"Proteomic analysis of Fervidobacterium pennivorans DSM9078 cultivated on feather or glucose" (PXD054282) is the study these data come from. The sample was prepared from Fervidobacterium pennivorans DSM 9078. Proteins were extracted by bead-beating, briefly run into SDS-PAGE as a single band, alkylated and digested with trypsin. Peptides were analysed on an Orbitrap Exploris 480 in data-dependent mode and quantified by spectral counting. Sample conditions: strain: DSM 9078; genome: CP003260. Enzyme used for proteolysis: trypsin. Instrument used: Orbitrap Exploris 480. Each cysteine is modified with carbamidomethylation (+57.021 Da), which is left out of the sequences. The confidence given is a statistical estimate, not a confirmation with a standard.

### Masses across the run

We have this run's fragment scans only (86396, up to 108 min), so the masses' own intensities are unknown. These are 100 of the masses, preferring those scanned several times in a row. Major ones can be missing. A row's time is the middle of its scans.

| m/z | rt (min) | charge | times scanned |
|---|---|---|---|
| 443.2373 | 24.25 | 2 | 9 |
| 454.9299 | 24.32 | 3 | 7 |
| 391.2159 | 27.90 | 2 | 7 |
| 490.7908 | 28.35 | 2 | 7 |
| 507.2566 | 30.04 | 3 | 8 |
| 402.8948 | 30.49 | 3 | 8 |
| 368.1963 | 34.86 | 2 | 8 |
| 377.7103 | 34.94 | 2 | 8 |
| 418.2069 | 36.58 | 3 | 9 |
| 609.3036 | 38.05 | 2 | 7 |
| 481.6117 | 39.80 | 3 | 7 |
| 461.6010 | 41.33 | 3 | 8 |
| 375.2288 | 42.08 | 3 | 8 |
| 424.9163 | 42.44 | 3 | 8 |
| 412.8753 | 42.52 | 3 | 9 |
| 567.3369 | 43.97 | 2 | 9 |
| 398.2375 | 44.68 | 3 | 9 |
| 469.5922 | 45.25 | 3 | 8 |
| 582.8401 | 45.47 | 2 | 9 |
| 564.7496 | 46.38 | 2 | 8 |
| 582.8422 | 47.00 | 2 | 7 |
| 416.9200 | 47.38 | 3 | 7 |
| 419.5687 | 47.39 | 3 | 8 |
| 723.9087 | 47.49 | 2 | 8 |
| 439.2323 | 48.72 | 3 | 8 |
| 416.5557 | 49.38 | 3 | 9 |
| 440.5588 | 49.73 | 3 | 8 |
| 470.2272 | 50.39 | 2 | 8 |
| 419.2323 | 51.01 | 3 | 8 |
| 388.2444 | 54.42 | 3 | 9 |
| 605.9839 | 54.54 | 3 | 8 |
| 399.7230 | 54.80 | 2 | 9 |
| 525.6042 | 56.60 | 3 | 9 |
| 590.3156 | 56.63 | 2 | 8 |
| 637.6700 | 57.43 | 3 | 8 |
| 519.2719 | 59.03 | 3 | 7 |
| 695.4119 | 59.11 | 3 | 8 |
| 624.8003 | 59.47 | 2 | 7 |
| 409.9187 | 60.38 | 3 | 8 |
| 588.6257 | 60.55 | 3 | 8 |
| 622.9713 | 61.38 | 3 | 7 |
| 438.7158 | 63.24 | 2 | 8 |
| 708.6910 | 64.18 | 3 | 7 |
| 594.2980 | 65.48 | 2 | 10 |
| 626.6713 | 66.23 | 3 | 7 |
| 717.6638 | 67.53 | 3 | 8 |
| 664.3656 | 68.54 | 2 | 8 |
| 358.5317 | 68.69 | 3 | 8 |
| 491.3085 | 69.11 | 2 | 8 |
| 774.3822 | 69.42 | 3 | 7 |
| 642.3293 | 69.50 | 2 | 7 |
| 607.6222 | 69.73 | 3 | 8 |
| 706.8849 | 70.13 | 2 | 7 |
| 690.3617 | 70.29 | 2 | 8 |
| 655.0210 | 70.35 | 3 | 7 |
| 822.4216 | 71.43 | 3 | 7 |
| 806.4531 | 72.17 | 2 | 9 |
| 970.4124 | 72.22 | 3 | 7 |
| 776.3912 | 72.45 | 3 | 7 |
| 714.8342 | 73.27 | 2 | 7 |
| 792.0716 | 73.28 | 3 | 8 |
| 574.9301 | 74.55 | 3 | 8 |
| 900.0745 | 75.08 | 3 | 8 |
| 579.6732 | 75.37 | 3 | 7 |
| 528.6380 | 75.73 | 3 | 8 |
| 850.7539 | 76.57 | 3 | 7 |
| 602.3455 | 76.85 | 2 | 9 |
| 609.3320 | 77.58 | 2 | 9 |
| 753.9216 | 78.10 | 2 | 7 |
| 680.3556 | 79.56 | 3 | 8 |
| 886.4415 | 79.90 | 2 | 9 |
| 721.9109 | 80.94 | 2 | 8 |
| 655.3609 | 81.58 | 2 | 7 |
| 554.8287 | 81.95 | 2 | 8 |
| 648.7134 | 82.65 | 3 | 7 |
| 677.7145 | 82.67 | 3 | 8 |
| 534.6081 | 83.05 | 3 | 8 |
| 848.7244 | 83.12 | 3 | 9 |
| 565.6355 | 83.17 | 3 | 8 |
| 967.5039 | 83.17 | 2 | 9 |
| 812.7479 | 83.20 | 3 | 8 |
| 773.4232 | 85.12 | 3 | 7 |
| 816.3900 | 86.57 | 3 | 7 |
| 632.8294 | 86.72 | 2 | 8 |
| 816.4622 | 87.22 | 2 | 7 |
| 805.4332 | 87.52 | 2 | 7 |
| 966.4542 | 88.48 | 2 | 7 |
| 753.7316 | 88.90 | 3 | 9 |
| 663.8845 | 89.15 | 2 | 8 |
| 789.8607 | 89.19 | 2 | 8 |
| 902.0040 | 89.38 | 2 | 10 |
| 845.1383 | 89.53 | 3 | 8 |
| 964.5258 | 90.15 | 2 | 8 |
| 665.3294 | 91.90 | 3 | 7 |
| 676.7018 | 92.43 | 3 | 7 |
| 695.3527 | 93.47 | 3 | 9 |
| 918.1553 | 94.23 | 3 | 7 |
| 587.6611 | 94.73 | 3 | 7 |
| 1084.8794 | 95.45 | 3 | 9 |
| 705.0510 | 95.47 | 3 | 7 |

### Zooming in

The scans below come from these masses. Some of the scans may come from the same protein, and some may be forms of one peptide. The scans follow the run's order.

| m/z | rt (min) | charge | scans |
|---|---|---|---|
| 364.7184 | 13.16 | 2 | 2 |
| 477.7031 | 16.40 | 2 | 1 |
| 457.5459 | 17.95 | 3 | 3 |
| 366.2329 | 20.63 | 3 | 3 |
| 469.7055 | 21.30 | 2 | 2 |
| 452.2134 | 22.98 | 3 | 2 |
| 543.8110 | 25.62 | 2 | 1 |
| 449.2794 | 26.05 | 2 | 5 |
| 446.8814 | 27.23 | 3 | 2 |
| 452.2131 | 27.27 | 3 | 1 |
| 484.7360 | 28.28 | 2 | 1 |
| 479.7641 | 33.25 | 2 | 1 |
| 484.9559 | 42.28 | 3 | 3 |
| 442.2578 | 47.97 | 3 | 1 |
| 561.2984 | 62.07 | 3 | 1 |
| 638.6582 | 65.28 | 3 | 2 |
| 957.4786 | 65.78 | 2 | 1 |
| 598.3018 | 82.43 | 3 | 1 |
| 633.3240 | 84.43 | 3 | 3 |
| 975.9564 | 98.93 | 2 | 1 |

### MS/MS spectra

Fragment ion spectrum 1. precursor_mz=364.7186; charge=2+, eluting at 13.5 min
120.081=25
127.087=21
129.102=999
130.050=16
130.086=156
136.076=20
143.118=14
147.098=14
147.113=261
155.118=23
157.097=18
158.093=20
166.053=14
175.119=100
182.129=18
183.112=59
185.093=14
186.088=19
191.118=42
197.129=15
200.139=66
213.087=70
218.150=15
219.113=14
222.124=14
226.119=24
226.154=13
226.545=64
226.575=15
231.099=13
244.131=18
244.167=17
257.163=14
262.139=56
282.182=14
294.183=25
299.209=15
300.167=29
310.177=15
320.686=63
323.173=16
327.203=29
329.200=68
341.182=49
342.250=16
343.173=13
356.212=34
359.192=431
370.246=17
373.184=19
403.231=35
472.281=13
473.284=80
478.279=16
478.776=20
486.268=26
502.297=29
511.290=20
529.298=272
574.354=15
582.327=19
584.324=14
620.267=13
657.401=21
Matched peaks: y1 = 147.113, y2 = 262.139, y3 = 359.192, y4 = 472.281, y5 = 529.298, y6 = 657.401, y6++ = 329.200, b2 = 200.139, b3 = 257.163, b4 = 370.246, b6 = 582.327, y1-H2O = 129.102, y1-NH3 = 130.086, y2-H2O = 244.131, y3-H2O = 341.182, y5-H2O = 511.290, y6-NH3++ = 320.686, b2-H2O = 182.129, b2-NH3 = 183.112, a4 = 342.250, precursor-NH3++ = 356.212, int(PD-CO) = 185.093, int(PD) = 213.087, int(KGL) = 299.209
Top hit: AKGLPDK
P(correct): 0.99
Protein: ABC-type dipeptide/oligopeptide/nickel transport system, permease component (Ferpe_1461, H9UDD7)

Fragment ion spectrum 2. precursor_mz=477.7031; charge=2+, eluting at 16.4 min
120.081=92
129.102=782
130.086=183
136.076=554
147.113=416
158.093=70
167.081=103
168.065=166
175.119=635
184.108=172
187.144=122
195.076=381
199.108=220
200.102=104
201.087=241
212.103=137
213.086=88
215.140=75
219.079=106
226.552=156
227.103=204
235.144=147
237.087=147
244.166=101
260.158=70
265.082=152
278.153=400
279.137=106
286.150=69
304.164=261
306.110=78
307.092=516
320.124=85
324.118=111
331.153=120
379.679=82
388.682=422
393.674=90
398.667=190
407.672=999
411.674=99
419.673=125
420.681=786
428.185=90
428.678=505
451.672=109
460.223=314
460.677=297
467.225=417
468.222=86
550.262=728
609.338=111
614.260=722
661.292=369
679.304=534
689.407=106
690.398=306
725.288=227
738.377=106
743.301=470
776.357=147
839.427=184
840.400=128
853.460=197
Matched peaks: y1 = 175.119, y2 = 304.164, y3 = 467.225, y4 = 614.260, y5 = 743.301, y6++ = 420.681, b2 = 212.103, y1-NH3 = 158.093, y2-H2O = 286.150, y4-CH4SO = 550.262, y5-CH4SO = 679.304, y5-H2O = 725.288, y6-CH4SO = 776.357, y6-CH4SO++ = 388.682, y6-H2O++ = 411.674, b2-NH3 = 195.076, b3-NH3 = 324.118, a2 = 184.108, Imm-Y = 136.076
Top hit: NPEM(+15.99)YER
P(correct): 0.99
Protein: ABC-type dipeptide/oligopeptide/nickel transport system, permease component (Ferpe_1461, H9UDD7)

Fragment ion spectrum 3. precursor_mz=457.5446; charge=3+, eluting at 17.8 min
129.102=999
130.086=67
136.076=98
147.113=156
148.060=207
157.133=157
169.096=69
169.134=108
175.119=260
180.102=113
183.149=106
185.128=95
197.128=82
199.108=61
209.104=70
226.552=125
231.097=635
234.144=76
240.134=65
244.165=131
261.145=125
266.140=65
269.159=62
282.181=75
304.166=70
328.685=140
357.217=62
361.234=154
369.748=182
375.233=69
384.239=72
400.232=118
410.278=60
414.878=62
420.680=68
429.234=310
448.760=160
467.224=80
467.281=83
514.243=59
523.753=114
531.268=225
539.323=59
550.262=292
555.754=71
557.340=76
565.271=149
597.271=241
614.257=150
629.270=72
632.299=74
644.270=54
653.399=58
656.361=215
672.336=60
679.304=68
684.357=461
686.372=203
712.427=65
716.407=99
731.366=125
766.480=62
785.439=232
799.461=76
Relative to scan 2, the neutral mass is about 416.22 Da heavier. Shared peaks include scan 2's y1, y3, y4 and y6++.
Matched peaks: y1 = 175.119, y3 = 467.224, y4 = 614.257, y6++ = 420.680, y8++ = 555.754, y9++ = 629.270, b4 = 531.268, b4++ = 266.140, y4-CH4SO = 550.262, y5-CH4SO = 679.304, y8-CH4SO++ = 523.753, y9-CH4SO++ = 597.271, b2-CH4SO = 197.128, b4-NH3 = 514.243, Imm-Y = 136.076
Top hit: LM(+15.99)RNPEM(+15.99)YER
P(correct): 0.90
Protein: ABC-type dipeptide/oligopeptide/nickel transport system, permease component (Ferpe_1461, H9UDD7)

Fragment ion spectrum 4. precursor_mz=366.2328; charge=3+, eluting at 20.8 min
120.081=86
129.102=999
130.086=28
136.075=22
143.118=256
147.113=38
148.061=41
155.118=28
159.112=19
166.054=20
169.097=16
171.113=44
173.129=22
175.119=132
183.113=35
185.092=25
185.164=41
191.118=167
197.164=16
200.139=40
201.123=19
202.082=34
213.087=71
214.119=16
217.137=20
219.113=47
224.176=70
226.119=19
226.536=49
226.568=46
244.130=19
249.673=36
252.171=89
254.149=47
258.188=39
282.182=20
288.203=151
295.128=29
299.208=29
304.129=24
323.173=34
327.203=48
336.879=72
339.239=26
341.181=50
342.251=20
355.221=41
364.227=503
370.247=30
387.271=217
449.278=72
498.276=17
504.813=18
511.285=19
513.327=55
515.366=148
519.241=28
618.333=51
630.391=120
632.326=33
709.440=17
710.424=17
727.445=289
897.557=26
Relative to scan 1, the neutral mass is about 368.25 Da heavier. Recurring here: that scan's b2 and b4. Shifted by that mass, divided by the ion's charge: scan 1's y1 to 515.366 (y4 here), y2 to 630.391 (y5 here), y3 to 727.445 (y6 here), y5 to 897.557 (y8 here), y6++ to 513.327 (y9++ here).
Matched peaks: y1 = 175.119, y2 = 288.203, y3 = 387.271, y4 = 515.366, y4++ = 258.188, y5 = 630.391, y6 = 727.445, y6++ = 364.227, y8 = 897.557, y8++ = 449.278, y9++ = 513.327, b2 = 200.139, b4 = 370.247, b7 = 710.424, y4-NH3++ = 249.673, y6-H2O = 709.440, y6-H2O++ = 355.221, y9-NH3++ = 504.813, b2-NH3 = 183.113, b3-H2O++ = 120.081, a4 = 342.251, int(GL-CO) = 143.118, int(GL) = 171.113, int(PD-CO) = 185.092, int(PD) = 213.087, int(DK) = 244.130, int(KGL) = 299.208, int(PDK) = 341.181
Top hit: AKGLPDKVIR
P(correct): 0.99
Protein: ABC-type dipeptide/oligopeptide/nickel transport system, permease component (Ferpe_1461, H9UDD7)

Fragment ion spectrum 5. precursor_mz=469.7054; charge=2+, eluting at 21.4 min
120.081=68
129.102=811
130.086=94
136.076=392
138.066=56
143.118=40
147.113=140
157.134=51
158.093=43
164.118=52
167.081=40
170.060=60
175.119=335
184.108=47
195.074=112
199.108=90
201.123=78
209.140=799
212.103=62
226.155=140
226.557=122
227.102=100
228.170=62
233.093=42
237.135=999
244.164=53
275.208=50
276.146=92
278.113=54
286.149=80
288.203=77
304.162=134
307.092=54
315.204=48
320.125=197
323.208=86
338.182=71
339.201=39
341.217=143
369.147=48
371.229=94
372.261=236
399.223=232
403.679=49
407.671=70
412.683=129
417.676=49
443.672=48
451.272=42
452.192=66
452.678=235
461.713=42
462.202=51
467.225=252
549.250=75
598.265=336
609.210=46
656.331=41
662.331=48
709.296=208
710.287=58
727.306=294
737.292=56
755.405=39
Against scan 2, the neutral mass is about 16.00 Da lighter. The peaks in common include that scan's b2, y1, y2 and y3. Shifted by that mass, divided by the ion's charge: that scan's y4 to 598.265, y5 to 727.306, y6++ to 412.683.
Matched peaks: y1 = 175.119, y2 = 304.162, y3 = 467.225, y4 = 598.265, y5 = 727.306, y6++ = 412.683, b2 = 212.103, y1-NH3 = 158.093, y2-H2O = 286.149, y5-H2O = 709.296, y5-NH3 = 710.287, y6-H2O++ = 403.679, b2-NH3 = 195.074, a2 = 184.108, Imm-Y = 136.076
Top hit: NPEMYER
P(correct): 0.99
Protein: ABC-type dipeptide/oligopeptide/nickel transport system, permease component (Ferpe_1461, H9UDD7)

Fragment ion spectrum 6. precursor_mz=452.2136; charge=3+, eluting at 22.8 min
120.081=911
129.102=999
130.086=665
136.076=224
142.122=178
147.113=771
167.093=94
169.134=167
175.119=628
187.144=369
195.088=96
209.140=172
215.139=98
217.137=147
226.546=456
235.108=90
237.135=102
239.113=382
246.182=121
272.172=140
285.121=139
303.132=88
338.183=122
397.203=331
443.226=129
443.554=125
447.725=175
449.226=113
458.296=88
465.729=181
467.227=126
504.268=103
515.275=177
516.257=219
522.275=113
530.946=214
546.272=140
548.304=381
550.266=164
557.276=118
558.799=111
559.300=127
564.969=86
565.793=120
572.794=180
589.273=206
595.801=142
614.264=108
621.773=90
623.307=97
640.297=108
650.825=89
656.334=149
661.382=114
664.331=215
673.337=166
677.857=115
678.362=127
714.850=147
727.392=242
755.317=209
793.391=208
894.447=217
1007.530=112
Compared with scan 3, the neutral mass is about 15.99 Da lighter. Recurring here: scan 3's y1, y3 and y4. Moved by the same mass: that scan's b4 to 515.275.
Matched peaks: y1 = 175.119, y3 = 467.227, y4 = 614.264, b4 = 515.275, y4-CH4SO = 550.266, a2 = 217.137, Imm-Y = 136.076
Top hit: LMRNPEM(+15.99)YER
P(correct): 0.90
Protein: ABC-type dipeptide/oligopeptide/nickel transport system, permease component (Ferpe_1461, H9UDD7)

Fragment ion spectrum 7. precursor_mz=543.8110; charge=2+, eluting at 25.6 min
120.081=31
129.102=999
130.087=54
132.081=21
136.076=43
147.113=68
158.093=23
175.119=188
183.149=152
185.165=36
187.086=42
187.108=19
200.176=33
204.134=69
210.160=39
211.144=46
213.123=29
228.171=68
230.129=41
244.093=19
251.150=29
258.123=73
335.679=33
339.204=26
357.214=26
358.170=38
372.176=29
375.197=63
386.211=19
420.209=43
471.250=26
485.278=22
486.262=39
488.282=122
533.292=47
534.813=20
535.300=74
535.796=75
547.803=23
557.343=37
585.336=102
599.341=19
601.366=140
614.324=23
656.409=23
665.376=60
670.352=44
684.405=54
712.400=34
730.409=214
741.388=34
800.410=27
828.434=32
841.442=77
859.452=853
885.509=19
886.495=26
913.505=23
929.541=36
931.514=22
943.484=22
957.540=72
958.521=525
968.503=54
Matched peaks: y1 = 175.119, y3 = 375.197, y4 = 488.282, y5 = 601.366, y6 = 730.409, y7 = 859.452, y8 = 958.521, b2 = 228.171, b3 = 357.214, b5 = 599.341, y1-NH3 = 158.093, y3-NH3 = 358.170, y6-H2O = 712.400, y7-H2O = 841.442, b2-H2O = 210.160, b2-NH3 = 211.144, b3-H2O = 339.204, a2 = 200.176, precursor-NH3++ = 535.300, int(EEI) = 372.176
Top hit: KVEEIIAER
P(correct): 0.99
Protein: ABC-type dipeptide/oligopeptide/nickel transport system, permease component (Ferpe_1461, H9UDD7)
Another precursor seems to contribute: LRESVVTTAHLSEGK, 3+, precursor 542.96. Ions: y1 = 147.113, y2 = 204.134, y4 = 420.209, y5 = 533.292, b5 = 585.336, y6 = 670.352, b6 = 684.405, y7 = 741.388, b8 = 886.495, y9 = 943.484, b9 = 957.540

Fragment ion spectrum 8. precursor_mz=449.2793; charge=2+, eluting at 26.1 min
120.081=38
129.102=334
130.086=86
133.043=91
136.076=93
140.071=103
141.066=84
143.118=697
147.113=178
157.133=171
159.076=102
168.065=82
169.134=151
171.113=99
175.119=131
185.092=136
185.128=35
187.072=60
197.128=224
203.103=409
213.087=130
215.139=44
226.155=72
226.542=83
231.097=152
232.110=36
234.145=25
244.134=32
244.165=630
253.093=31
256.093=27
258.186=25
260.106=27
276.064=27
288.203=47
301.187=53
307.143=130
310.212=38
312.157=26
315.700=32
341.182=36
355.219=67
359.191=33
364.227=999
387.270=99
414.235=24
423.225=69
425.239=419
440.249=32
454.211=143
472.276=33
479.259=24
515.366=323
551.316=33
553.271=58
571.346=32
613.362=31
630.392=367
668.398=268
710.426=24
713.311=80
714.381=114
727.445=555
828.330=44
Compared with scan 4, this peptide measures about 199.13 Da lighter. Shared peaks include scan 4's y1, y2, y3, y4, y4++, y5, y6 and y6++. Moved by the same mass: scan 4's b4 to 171.113 (b2 here).
Matched peaks: y1 = 175.119, y2 = 288.203, y3 = 387.270, y4 = 515.366, y4++ = 258.186, y5 = 630.392, y5++ = 315.700, y6 = 727.445, y6++ = 364.227, b2 = 171.113, y5-NH3 = 613.362, y6-NH3 = 710.426, y6-H2O++ = 355.219, a2 = 143.118, int(PDK) = 341.182, int(PDKV) = 440.249
Top hit: GLPDKVIR
P(correct): 0.95
Protein: ABC-type dipeptide/oligopeptide/nickel transport system, permease component (Ferpe_1461, H9UDD7)

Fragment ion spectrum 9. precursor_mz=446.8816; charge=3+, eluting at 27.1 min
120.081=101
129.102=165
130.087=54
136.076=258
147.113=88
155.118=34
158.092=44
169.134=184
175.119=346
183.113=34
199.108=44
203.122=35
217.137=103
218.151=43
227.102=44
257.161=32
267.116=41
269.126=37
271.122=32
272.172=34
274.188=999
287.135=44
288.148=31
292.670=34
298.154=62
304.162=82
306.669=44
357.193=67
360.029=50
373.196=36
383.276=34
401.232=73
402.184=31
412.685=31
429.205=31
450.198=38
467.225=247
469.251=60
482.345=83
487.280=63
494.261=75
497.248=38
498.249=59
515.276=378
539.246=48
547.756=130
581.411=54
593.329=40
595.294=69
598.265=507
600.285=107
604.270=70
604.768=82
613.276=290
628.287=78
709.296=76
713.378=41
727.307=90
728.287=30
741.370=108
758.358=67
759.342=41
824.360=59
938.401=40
Relative to scan 6, this peptide measures about 16.00 Da lighter. Recurring here: scan 6's b4, y1 and y3. Shifted by that mass: scan 6's y4 to 598.265.
Matched peaks: y1 = 175.119, y2 = 304.162, y3 = 467.225, y4 = 598.265, y5 = 727.307, y6 = 824.360, y6++ = 412.685, y7 = 938.401, y8++ = 547.756, y9++ = 613.276, b3 = 401.232, b4 = 515.276, b5++ = 306.669, b6 = 741.370, y1-NH3 = 158.092, y2-NH3 = 287.135, y3-NH3 = 450.198, y5-H2O = 709.296, y8-NH3++ = 539.246, y9-H2O++ = 604.270, y9-NH3++ = 604.768, b4-NH3 = 498.249, b5-NH3++ = 298.154, a2 = 217.137, a4 = 487.280, a6 = 713.378, int(PE-CO) = 199.108, int(PE) = 227.102, int(MR) = 288.148, int(RNPE) = 497.248, Imm-Y = 136.076
Top hit: LMRNPEMYER
P(correct): 0.99
Protein: ABC-type dipeptide/oligopeptide/nickel transport system, permease component (Ferpe_1461, H9UDD7)
Another precursor seems to contribute: RLIVVYGEHPR, 3+, precursor 446.93. Ions: y2 = 272.172, b3 = 383.276, b4 = 482.345, b5 = 581.411, y5 = 595.294, y6 = 758.358

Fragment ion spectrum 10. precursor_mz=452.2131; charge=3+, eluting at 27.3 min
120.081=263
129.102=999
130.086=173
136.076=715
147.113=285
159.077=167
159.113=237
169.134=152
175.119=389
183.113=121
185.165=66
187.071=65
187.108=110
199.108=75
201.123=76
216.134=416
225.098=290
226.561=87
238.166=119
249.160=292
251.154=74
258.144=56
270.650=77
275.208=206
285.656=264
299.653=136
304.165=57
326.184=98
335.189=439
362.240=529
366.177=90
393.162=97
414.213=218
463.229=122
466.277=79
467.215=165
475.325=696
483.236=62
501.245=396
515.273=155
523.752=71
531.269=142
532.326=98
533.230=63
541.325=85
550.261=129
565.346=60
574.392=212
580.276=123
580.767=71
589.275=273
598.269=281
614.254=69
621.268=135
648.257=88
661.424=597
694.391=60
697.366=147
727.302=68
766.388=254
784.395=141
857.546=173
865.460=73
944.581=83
Compared with scan 3, the neutral mass is about 15.99 Da lighter. Recurring here: that scan's b4 and y1. Shifted by that mass, divided by the ion's charge: that scan's y4 to 598.269, y9++ to 621.268.
Matched peaks: y1 = 175.119, y2 = 304.165, y4 = 598.269, y5 = 727.302, y9++ = 621.268, b4 = 531.269, y9-CH4SO++ = 589.275, Imm-Y = 136.076
Top hit: LM(+15.99)RNPEMYER
P(correct): 0.70
Also possible: LMRNPEM(+15.99)YER - 0.20
Protein: ABC-type dipeptide/oligopeptide/nickel transport system, permease component (Ferpe_1461, H9UDD7)

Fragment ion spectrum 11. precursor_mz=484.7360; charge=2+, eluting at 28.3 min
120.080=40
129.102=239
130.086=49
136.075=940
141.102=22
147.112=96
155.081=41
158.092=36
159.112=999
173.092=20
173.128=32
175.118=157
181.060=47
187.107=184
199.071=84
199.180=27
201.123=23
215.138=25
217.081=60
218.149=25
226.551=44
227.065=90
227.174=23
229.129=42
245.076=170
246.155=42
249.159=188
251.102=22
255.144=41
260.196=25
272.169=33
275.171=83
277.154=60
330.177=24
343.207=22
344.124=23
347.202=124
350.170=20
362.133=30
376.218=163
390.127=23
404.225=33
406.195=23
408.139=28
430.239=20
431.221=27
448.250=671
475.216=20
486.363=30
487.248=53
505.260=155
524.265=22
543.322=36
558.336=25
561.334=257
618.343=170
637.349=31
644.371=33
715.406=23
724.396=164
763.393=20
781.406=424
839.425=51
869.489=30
Matched peaks: y1 = 175.118, y2 = 246.155, y3 = 347.202, y4 = 448.250, y5 = 561.334, y6 = 724.396, y7 = 839.425, b2 = 245.076, b3 = 408.139, y1-NH3 = 158.092, y2-NH3 = 229.129, y3-NH3 = 330.177, y4-H2O = 430.239, y4-NH3 = 431.221, y5-H2O = 543.322, b2-H2O = 227.065, b3-H2O = 390.127, a2 = 217.081, int(TA-H2O) = 155.081, int(TA) = 173.092, int(IT) = 215.138, int(YI-CO) = 249.159, int(YI) = 277.154, Imm-Y = 136.075
Top hit: EDYITTAR
P(correct): 0.99
Protein: ABC-type dipeptide/oligopeptide/nickel transport system, permease component (Ferpe_1461, H9UDD7)

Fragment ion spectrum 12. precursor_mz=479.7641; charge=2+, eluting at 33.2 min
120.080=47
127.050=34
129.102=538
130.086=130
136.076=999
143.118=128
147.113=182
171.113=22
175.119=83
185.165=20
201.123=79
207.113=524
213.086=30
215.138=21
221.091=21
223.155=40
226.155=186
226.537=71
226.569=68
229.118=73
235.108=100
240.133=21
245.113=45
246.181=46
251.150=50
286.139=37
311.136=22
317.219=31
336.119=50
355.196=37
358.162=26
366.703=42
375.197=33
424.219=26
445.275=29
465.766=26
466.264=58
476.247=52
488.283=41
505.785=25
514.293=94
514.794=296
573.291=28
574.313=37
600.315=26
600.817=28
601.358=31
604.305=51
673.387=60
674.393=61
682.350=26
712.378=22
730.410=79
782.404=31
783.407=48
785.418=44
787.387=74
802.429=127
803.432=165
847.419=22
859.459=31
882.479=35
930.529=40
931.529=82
Compared with scan 7, the neutral mass is about 128.09 Da lighter. Shared peaks include scan 7's y1, y3, y4, y5, y6 and y7. Moved by the same mass: that scan's b3 to 229.118 (b2 here).
Matched peaks: y1 = 175.119, y3 = 375.197, y4 = 488.283, y5 = 601.358, y6 = 730.410, y7 = 859.459, b2 = 229.118, b3 = 358.162, a2 = 201.123
Top hit: VEEIIAER
P(correct): 0.90
Protein: ABC-type dipeptide/oligopeptide/nickel transport system, permease component (Ferpe_1461, H9UDD7)

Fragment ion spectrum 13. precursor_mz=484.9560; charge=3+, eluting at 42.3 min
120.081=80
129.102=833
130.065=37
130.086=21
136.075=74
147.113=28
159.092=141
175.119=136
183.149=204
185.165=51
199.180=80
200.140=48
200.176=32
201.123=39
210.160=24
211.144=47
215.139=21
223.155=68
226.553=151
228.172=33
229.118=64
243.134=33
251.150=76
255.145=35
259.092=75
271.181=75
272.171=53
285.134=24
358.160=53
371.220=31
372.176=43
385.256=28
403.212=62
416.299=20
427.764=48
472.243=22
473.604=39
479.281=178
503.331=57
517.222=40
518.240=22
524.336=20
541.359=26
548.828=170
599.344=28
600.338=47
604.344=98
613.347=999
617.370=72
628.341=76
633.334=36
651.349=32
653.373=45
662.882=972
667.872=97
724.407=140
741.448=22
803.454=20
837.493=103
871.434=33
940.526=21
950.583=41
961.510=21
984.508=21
Relative to scan 7, this peptide measures about 366.24 Da heavier. Shared peaks include that scan's b2, b5 and y1. Shifted by that mass: that scan's y3 to 741.448 (y6 here).
Matched peaks: y1 = 175.119, y2 = 272.171, y3 = 385.256, y4 = 541.359, y4++ = 271.181, y6 = 741.448, y6++ = 371.220, y7++ = 427.764, y9++ = 548.828, y10++ = 613.347, y11++ = 662.882, b2 = 228.172, b5 = 599.344, y2-NH3 = 255.145, y4-NH3 = 524.336, y5-NH3 = 653.373, y6-NH3 = 724.407, y7-NH3 = 837.493, y8-NH3 = 950.583, y10-H2O++ = 604.344, b2-H2O = 210.160, b2-NH3 = 211.144, a2 = 200.176, precursor-NH3+++ = 479.281, int(VE-CO) = 201.123, int(EI-CO) = 215.139, int(VE) = 229.118, int(EI) = 243.134, int(EE) = 259.092, int(VEE) = 358.160, int(EEI) = 372.176
Top hit: KVEEIIAERLPR
P(correct): 0.99
Protein: ABC-type dipeptide/oligopeptide/nickel transport system, permease component (Ferpe_1461, H9UDD7)
Another precursor seems to contribute: HLLEGTWNSLKR, 3+, precursor 485.27. Ions: b2 = 251.150, y3 = 416.299, y4 = 503.331, y5 = 617.370, b6 = 651.349, y6 = 803.454

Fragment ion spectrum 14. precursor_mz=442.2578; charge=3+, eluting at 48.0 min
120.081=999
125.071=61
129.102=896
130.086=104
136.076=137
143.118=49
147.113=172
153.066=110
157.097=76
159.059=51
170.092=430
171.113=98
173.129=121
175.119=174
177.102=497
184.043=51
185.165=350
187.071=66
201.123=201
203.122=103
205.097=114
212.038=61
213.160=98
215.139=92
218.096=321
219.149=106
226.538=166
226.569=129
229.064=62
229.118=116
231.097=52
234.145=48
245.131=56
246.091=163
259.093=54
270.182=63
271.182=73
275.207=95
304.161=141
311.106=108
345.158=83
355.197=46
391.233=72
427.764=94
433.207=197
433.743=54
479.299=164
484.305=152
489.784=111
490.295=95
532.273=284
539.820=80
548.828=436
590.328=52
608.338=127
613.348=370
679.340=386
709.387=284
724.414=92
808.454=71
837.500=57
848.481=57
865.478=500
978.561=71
Relative to scan 13, the neutral mass is about 128.09 Da lighter. Recurring here: scan 13's y1, y4++, y7++, y9++ and y10++.
Matched peaks: y1 = 175.119, y4++ = 271.182, y7++ = 427.764, y8++ = 484.305, y9++ = 548.828, y10++ = 613.348, b2 = 229.118, y6-NH3 = 724.414, y7-NH3 = 837.500, y9-H2O++ = 539.820, a2 = 201.123
Top hit: VEEIIAERLPR
P(correct): 0.99
Protein: ABC-type dipeptide/oligopeptide/nickel transport system, permease component (Ferpe_1461, H9UDD7)
Another precursor seems to contribute: NMVIGVTEGFKK, 3+, precursor 441.58. Ions: y1 = 147.113, b2 = 246.091, y2 = 275.207, b3 = 345.158, y4 = 479.299, y5 = 608.338, y6 = 709.387, y7 = 808.454, y8 = 865.478, y9 = 978.561

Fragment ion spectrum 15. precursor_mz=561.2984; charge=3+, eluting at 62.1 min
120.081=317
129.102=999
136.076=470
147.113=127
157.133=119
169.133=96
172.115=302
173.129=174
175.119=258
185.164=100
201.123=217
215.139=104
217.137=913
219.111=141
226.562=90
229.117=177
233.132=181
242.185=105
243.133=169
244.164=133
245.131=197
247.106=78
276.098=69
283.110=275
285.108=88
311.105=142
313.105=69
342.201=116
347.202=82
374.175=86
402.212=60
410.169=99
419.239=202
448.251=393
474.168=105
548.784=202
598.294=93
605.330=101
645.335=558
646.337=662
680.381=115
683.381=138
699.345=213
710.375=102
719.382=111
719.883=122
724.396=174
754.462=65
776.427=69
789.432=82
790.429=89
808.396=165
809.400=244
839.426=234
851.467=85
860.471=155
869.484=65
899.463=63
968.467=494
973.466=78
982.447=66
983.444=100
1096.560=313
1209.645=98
Relative to scan 11, the neutral mass is about 713.42 Da heavier. Shared peaks include scan 11's y1, y3, y4, y6 and y7.
Matched peaks: y1 = 175.119, y3 = 347.202, y4 = 448.251, y6 = 724.396, y7 = 839.426, y8 = 968.467, y9 = 1096.560, y9++ = 548.784, y10 = 1209.645, y10++ = 605.330, y12++ = 719.382, b2 = 245.131, b3 = 374.175, y12-H2O++ = 710.375, a2 = 217.137, int(LEV) = 342.201, Imm-Y = 136.076, y12++ isotope = 719.883
Top hit: MLEVIKEDYITTAR
P(correct): 0.99
Protein: ABC-type dipeptide/oligopeptide/nickel transport system, permease component (Ferpe_1461, H9UDD7)

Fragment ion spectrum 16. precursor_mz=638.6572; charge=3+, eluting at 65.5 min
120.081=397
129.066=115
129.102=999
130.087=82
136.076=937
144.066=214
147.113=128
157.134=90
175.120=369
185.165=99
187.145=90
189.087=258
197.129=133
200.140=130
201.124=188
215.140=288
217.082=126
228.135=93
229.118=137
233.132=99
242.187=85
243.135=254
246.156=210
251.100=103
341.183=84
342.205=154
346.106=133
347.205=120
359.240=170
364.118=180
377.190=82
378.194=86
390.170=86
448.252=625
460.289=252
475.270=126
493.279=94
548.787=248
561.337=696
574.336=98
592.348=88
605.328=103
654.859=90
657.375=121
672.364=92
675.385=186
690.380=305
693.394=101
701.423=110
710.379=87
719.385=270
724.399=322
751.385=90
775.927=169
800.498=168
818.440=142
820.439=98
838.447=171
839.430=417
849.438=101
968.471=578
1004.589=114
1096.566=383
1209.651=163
Relative to scan 15, the neutral mass is about 232.08 Da heavier. The peaks in common include that scan's y6, y7, y8, y9, y9++, y10, y10++ and y12++.
Matched peaks: y1 = 175.120, y2 = 246.156, y3 = 347.205, y4 = 448.252, y5 = 561.337, y6 = 724.399, y7 = 839.430, y8 = 968.471, y9 = 1096.566, y9++ = 548.787, y10 = 1209.651, y10++ = 605.328, y11++ = 654.859, y12++ = 719.385, y13++ = 775.927, y14++ = 849.438, b2 = 217.082, b3 = 364.118, y12-H2O++ = 710.379, b3-H2O = 346.106, a2 = 189.087, int(IT-CO) = 187.145, int(IT-H2O) = 197.129, int(EV-CO) = 201.124, int(IT) = 215.140, int(EV) = 229.118, int(IK) = 242.187, int(LE) = 243.135, int(LEV) = 342.205, int(M(+15.99)LE) = 390.170, Imm-Y = 136.076
Top hit: DTM(+15.99)LEVIKEDYITTAR
P(correct): 0.99
Protein: ABC-type dipeptide/oligopeptide/nickel transport system, permease component (Ferpe_1461, H9UDD7)

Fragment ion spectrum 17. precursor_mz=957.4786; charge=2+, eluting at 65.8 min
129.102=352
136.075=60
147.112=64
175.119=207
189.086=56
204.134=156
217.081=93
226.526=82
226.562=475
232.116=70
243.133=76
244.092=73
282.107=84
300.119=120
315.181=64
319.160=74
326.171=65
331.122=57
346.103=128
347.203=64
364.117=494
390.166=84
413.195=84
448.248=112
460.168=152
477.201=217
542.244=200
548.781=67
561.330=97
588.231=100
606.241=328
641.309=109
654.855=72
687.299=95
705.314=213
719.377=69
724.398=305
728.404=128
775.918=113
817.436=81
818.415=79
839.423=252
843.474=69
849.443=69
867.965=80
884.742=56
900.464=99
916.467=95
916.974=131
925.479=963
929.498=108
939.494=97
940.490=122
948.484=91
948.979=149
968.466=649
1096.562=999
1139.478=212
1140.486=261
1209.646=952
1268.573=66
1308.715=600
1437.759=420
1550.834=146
The same neutral mass as scan 16, in a different charge state and at about the same time. The peaks in common include scan 16's y8, y9, y9++, y10, y11++, y12++, y13++ and y14++.
Matched peaks: y1 = 175.119, y3 = 347.203, y4 = 448.248, y5 = 561.330, y6 = 724.398, y7 = 839.423, y8 = 968.466, y9 = 1096.562, y9++ = 548.781, y10 = 1209.646, y11 = 1308.715, y11++ = 654.855, y12 = 1437.759, y12++ = 719.377, y13 = 1550.834, y13++ = 775.918, y14++ = 849.443, b2 = 217.081, b3 = 364.117, b4 = 477.201, b5 = 606.241, b6 = 705.314, y14-CH4SO++ = 817.436, b3-CH4SO = 300.119, b3-H2O = 346.103, b5-CH4SO = 542.244, b5-H2O = 588.231, b6-CH4SO = 641.309, b6-H2O = 687.299, a2 = 189.086, precursor-CH4SO++ = 925.479, precursor-H2O++ = 948.484, int(LE) = 243.133, int(M(+15.99)LE) = 390.166, Imm-Y = 136.075, precursor-H2O++ isotope = 948.979
Top hit: DTM(+15.99)LEVIKEDYITTAR
P(correct): 0.99
Protein: ABC-type dipeptide/oligopeptide/nickel transport system, permease component (Ferpe_1461, H9UDD7)

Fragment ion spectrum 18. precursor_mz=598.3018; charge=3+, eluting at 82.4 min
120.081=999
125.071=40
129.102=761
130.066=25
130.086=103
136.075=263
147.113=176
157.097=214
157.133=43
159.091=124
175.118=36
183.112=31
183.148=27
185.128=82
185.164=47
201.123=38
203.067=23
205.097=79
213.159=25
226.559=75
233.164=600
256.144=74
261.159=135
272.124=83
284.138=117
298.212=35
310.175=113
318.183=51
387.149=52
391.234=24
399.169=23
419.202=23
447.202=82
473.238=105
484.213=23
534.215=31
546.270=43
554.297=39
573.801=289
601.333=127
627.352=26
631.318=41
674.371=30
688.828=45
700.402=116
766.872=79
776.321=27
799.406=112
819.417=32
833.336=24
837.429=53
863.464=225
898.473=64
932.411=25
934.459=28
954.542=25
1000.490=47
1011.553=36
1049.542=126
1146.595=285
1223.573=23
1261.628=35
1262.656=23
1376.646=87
Matched peaks: y1 = 147.113, y2 = 310.175, y3 = 473.238, y4 = 601.333, y5 = 700.402, y6 = 863.464, y7 = 1049.542, y8 = 1146.595, y8++ = 573.801, y9 = 1261.628, y9++ = 631.318, y10 = 1376.646, y10++ = 688.828, y12++ = 766.872, b2 = 261.159, b3 = 318.183, y1-H2O = 129.102, y1-NH3 = 130.086, a2 = 233.164, int(GV) = 157.097, int(FG) = 205.097, int(PW-CO) = 256.144, int(GVD) = 272.124, int(PW) = 284.138, int(GVDD) = 387.149, int(YVK) = 391.234, int(PWY) = 447.202, int(PWYV) = 546.270, int(YVKY) = 554.297, int(PWYVKY) = 837.429, Imm-F = 120.081, Imm-Y = 136.075, Imm-W = 159.091
Top hit: LFGVDDPWYVKYYK
P(correct): 0.99
Protein: ABC-type dipeptide/oligopeptide/nickel transport system, permease component (Ferpe_1461, H9UDD7)

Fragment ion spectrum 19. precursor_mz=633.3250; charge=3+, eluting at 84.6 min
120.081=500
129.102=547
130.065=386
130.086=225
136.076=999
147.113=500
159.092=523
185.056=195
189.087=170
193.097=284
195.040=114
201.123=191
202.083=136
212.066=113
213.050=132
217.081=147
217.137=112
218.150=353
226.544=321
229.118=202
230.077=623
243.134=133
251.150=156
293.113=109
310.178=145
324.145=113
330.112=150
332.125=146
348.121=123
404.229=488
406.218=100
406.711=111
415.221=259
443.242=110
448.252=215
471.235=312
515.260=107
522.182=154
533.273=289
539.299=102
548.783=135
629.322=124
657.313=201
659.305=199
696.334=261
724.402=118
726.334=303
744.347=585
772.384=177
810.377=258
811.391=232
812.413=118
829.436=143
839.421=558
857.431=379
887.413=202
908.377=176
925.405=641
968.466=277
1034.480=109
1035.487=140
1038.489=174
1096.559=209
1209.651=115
Compared with scan 17, the neutral mass is about 15.99 Da lighter. Shared peaks include that scan's b2, y4, y6, y7, y8, y9, y9++ and y10. Shifted by that mass: that scan's b3 to 348.121.
Matched peaks: y4 = 448.252, y6 = 724.402, y7 = 839.421, y8 = 968.466, y9 = 1096.559, y9++ = 548.783, y10 = 1209.651, b2 = 217.081, b3 = 348.121, b3-H2O = 330.112, a2 = 189.087, Imm-Y = 136.076
Top hit: DTMLEVIKEDYITTAR
P(correct): 0.99
Protein: ABC-type dipeptide/oligopeptide/nickel transport system, permease component (Ferpe_1461, H9UDD7)
Another precursor seems to contribute: GYLHWSIIDNYEWAK, 3+, precursor 632.31. Ions: y1 = 147.113, y2 = 218.150, y3 = 404.229, b4 = 471.235, y4 = 533.273, b5 = 657.313, y5 = 696.334, b6 = 744.347, y6 = 810.377, b7 = 857.431, y7 = 925.405, y8 = 1038.489

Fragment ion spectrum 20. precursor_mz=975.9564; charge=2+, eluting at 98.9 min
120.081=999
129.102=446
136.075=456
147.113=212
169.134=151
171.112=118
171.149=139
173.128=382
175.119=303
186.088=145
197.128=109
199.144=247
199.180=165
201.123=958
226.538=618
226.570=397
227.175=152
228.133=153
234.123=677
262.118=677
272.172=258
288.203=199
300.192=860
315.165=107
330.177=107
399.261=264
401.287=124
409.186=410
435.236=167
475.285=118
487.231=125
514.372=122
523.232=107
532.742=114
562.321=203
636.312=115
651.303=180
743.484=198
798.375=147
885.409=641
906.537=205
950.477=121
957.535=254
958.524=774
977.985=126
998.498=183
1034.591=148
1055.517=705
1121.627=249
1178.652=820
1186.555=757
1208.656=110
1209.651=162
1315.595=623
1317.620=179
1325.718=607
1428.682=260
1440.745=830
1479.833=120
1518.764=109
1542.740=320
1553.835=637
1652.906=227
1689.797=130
Matched peaks: y1 = 175.119, y2 = 272.172, y3 = 435.236, y5 = 651.303, y6 = 798.375, y7 = 885.409, y8 = 998.498, y9 = 1055.517, y10 = 1186.555, y11 = 1315.595, y12 = 1428.682, y13 = 1542.740, y14 = 1689.797, b2 = 262.118, b3 = 409.186, b4 = 523.232, b5 = 636.312, a2 = 234.123, Imm-F = 120.081, Imm-Y = 136.075
Top hit: NFFNLEMGISFSEYPR
P(correct): 0.99
Protein: ABC-type dipeptide/oligopeptide/nickel transport system, permease component (Ferpe_1461, H9UDD7)

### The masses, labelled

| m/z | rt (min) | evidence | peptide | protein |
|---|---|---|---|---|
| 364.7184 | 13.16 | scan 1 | AKGLPDK | ABC-type dipeptide/oligopeptide/nickel transport system, permease component (H9UDD7) |
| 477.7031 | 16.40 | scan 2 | NPEM(+15.99)YER | ABC-type dipeptide/oligopeptide/nickel transport system, permease component (H9UDD7) |
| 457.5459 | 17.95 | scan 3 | LM(+15.99)RNPEM(+15.99)YER | ABC-type dipeptide/oligopeptide/nickel transport system, permease component (H9UDD7) |
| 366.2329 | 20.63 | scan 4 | AKGLPDKVIR | ABC-type dipeptide/oligopeptide/nickel transport system, permease component (H9UDD7) |
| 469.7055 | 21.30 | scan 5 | NPEMYER | ABC-type dipeptide/oligopeptide/nickel transport system, permease component (H9UDD7) |
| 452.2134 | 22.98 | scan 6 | LMRNPEM(+15.99)YER | ABC-type dipeptide/oligopeptide/nickel transport system, permease component (H9UDD7) |
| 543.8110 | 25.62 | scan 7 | KVEEIIAER | ABC-type dipeptide/oligopeptide/nickel transport system, permease component (H9UDD7) |
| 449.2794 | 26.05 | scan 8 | GLPDKVIR | ABC-type dipeptide/oligopeptide/nickel transport system, permease component (H9UDD7) |
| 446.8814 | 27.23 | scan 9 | LMRNPEMYER | ABC-type dipeptide/oligopeptide/nickel transport system, permease component (H9UDD7) |
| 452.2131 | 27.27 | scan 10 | LM(+15.99)RNPEMYER (site uncertain) | ABC-type dipeptide/oligopeptide/nickel transport system, permease component (H9UDD7) |
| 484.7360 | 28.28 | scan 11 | EDYITTAR | ABC-type dipeptide/oligopeptide/nickel transport system, permease component (H9UDD7) |
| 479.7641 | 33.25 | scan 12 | VEEIIAER | ABC-type dipeptide/oligopeptide/nickel transport system, permease component (H9UDD7) |
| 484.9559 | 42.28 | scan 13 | KVEEIIAERLPR | ABC-type dipeptide/oligopeptide/nickel transport system, permease component (H9UDD7) |
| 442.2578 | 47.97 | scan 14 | VEEIIAERLPR | ABC-type dipeptide/oligopeptide/nickel transport system, permease component (H9UDD7) |
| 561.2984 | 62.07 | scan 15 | MLEVIKEDYITTAR | ABC-type dipeptide/oligopeptide/nickel transport system, permease component (H9UDD7) |
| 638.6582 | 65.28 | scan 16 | DTM(+15.99)LEVIKEDYITTAR | ABC-type dipeptide/oligopeptide/nickel transport system, permease component (H9UDD7) |
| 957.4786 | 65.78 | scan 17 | DTM(+15.99)LEVIKEDYITTAR | ABC-type dipeptide/oligopeptide/nickel transport system, permease component (H9UDD7) |
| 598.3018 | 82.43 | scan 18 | LFGVDDPWYVKYYK | ABC-type dipeptide/oligopeptide/nickel transport system, permease component (H9UDD7) |
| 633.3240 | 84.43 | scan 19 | DTMLEVIKEDYITTAR | ABC-type dipeptide/oligopeptide/nickel transport system, permease component (H9UDD7) |
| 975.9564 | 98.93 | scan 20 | NFFNLEMGISFSEYPR | ABC-type dipeptide/oligopeptide/nickel transport system, permease component (H9UDD7) |

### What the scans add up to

- Scans 1, 2, 3, 4, 5, 6, 7, 8, 9, 10, 11, 12, 13, 14, 15, 16, 17, 18, 19 and 20: 14 peptides of ABC-type dipeptide/oligopeptide/nickel transport system, permease component (Ferpe_1461, H9UDD7). These scans cover residues 118-127, 131-144, 148-175 and 348-373 of its 459 residues.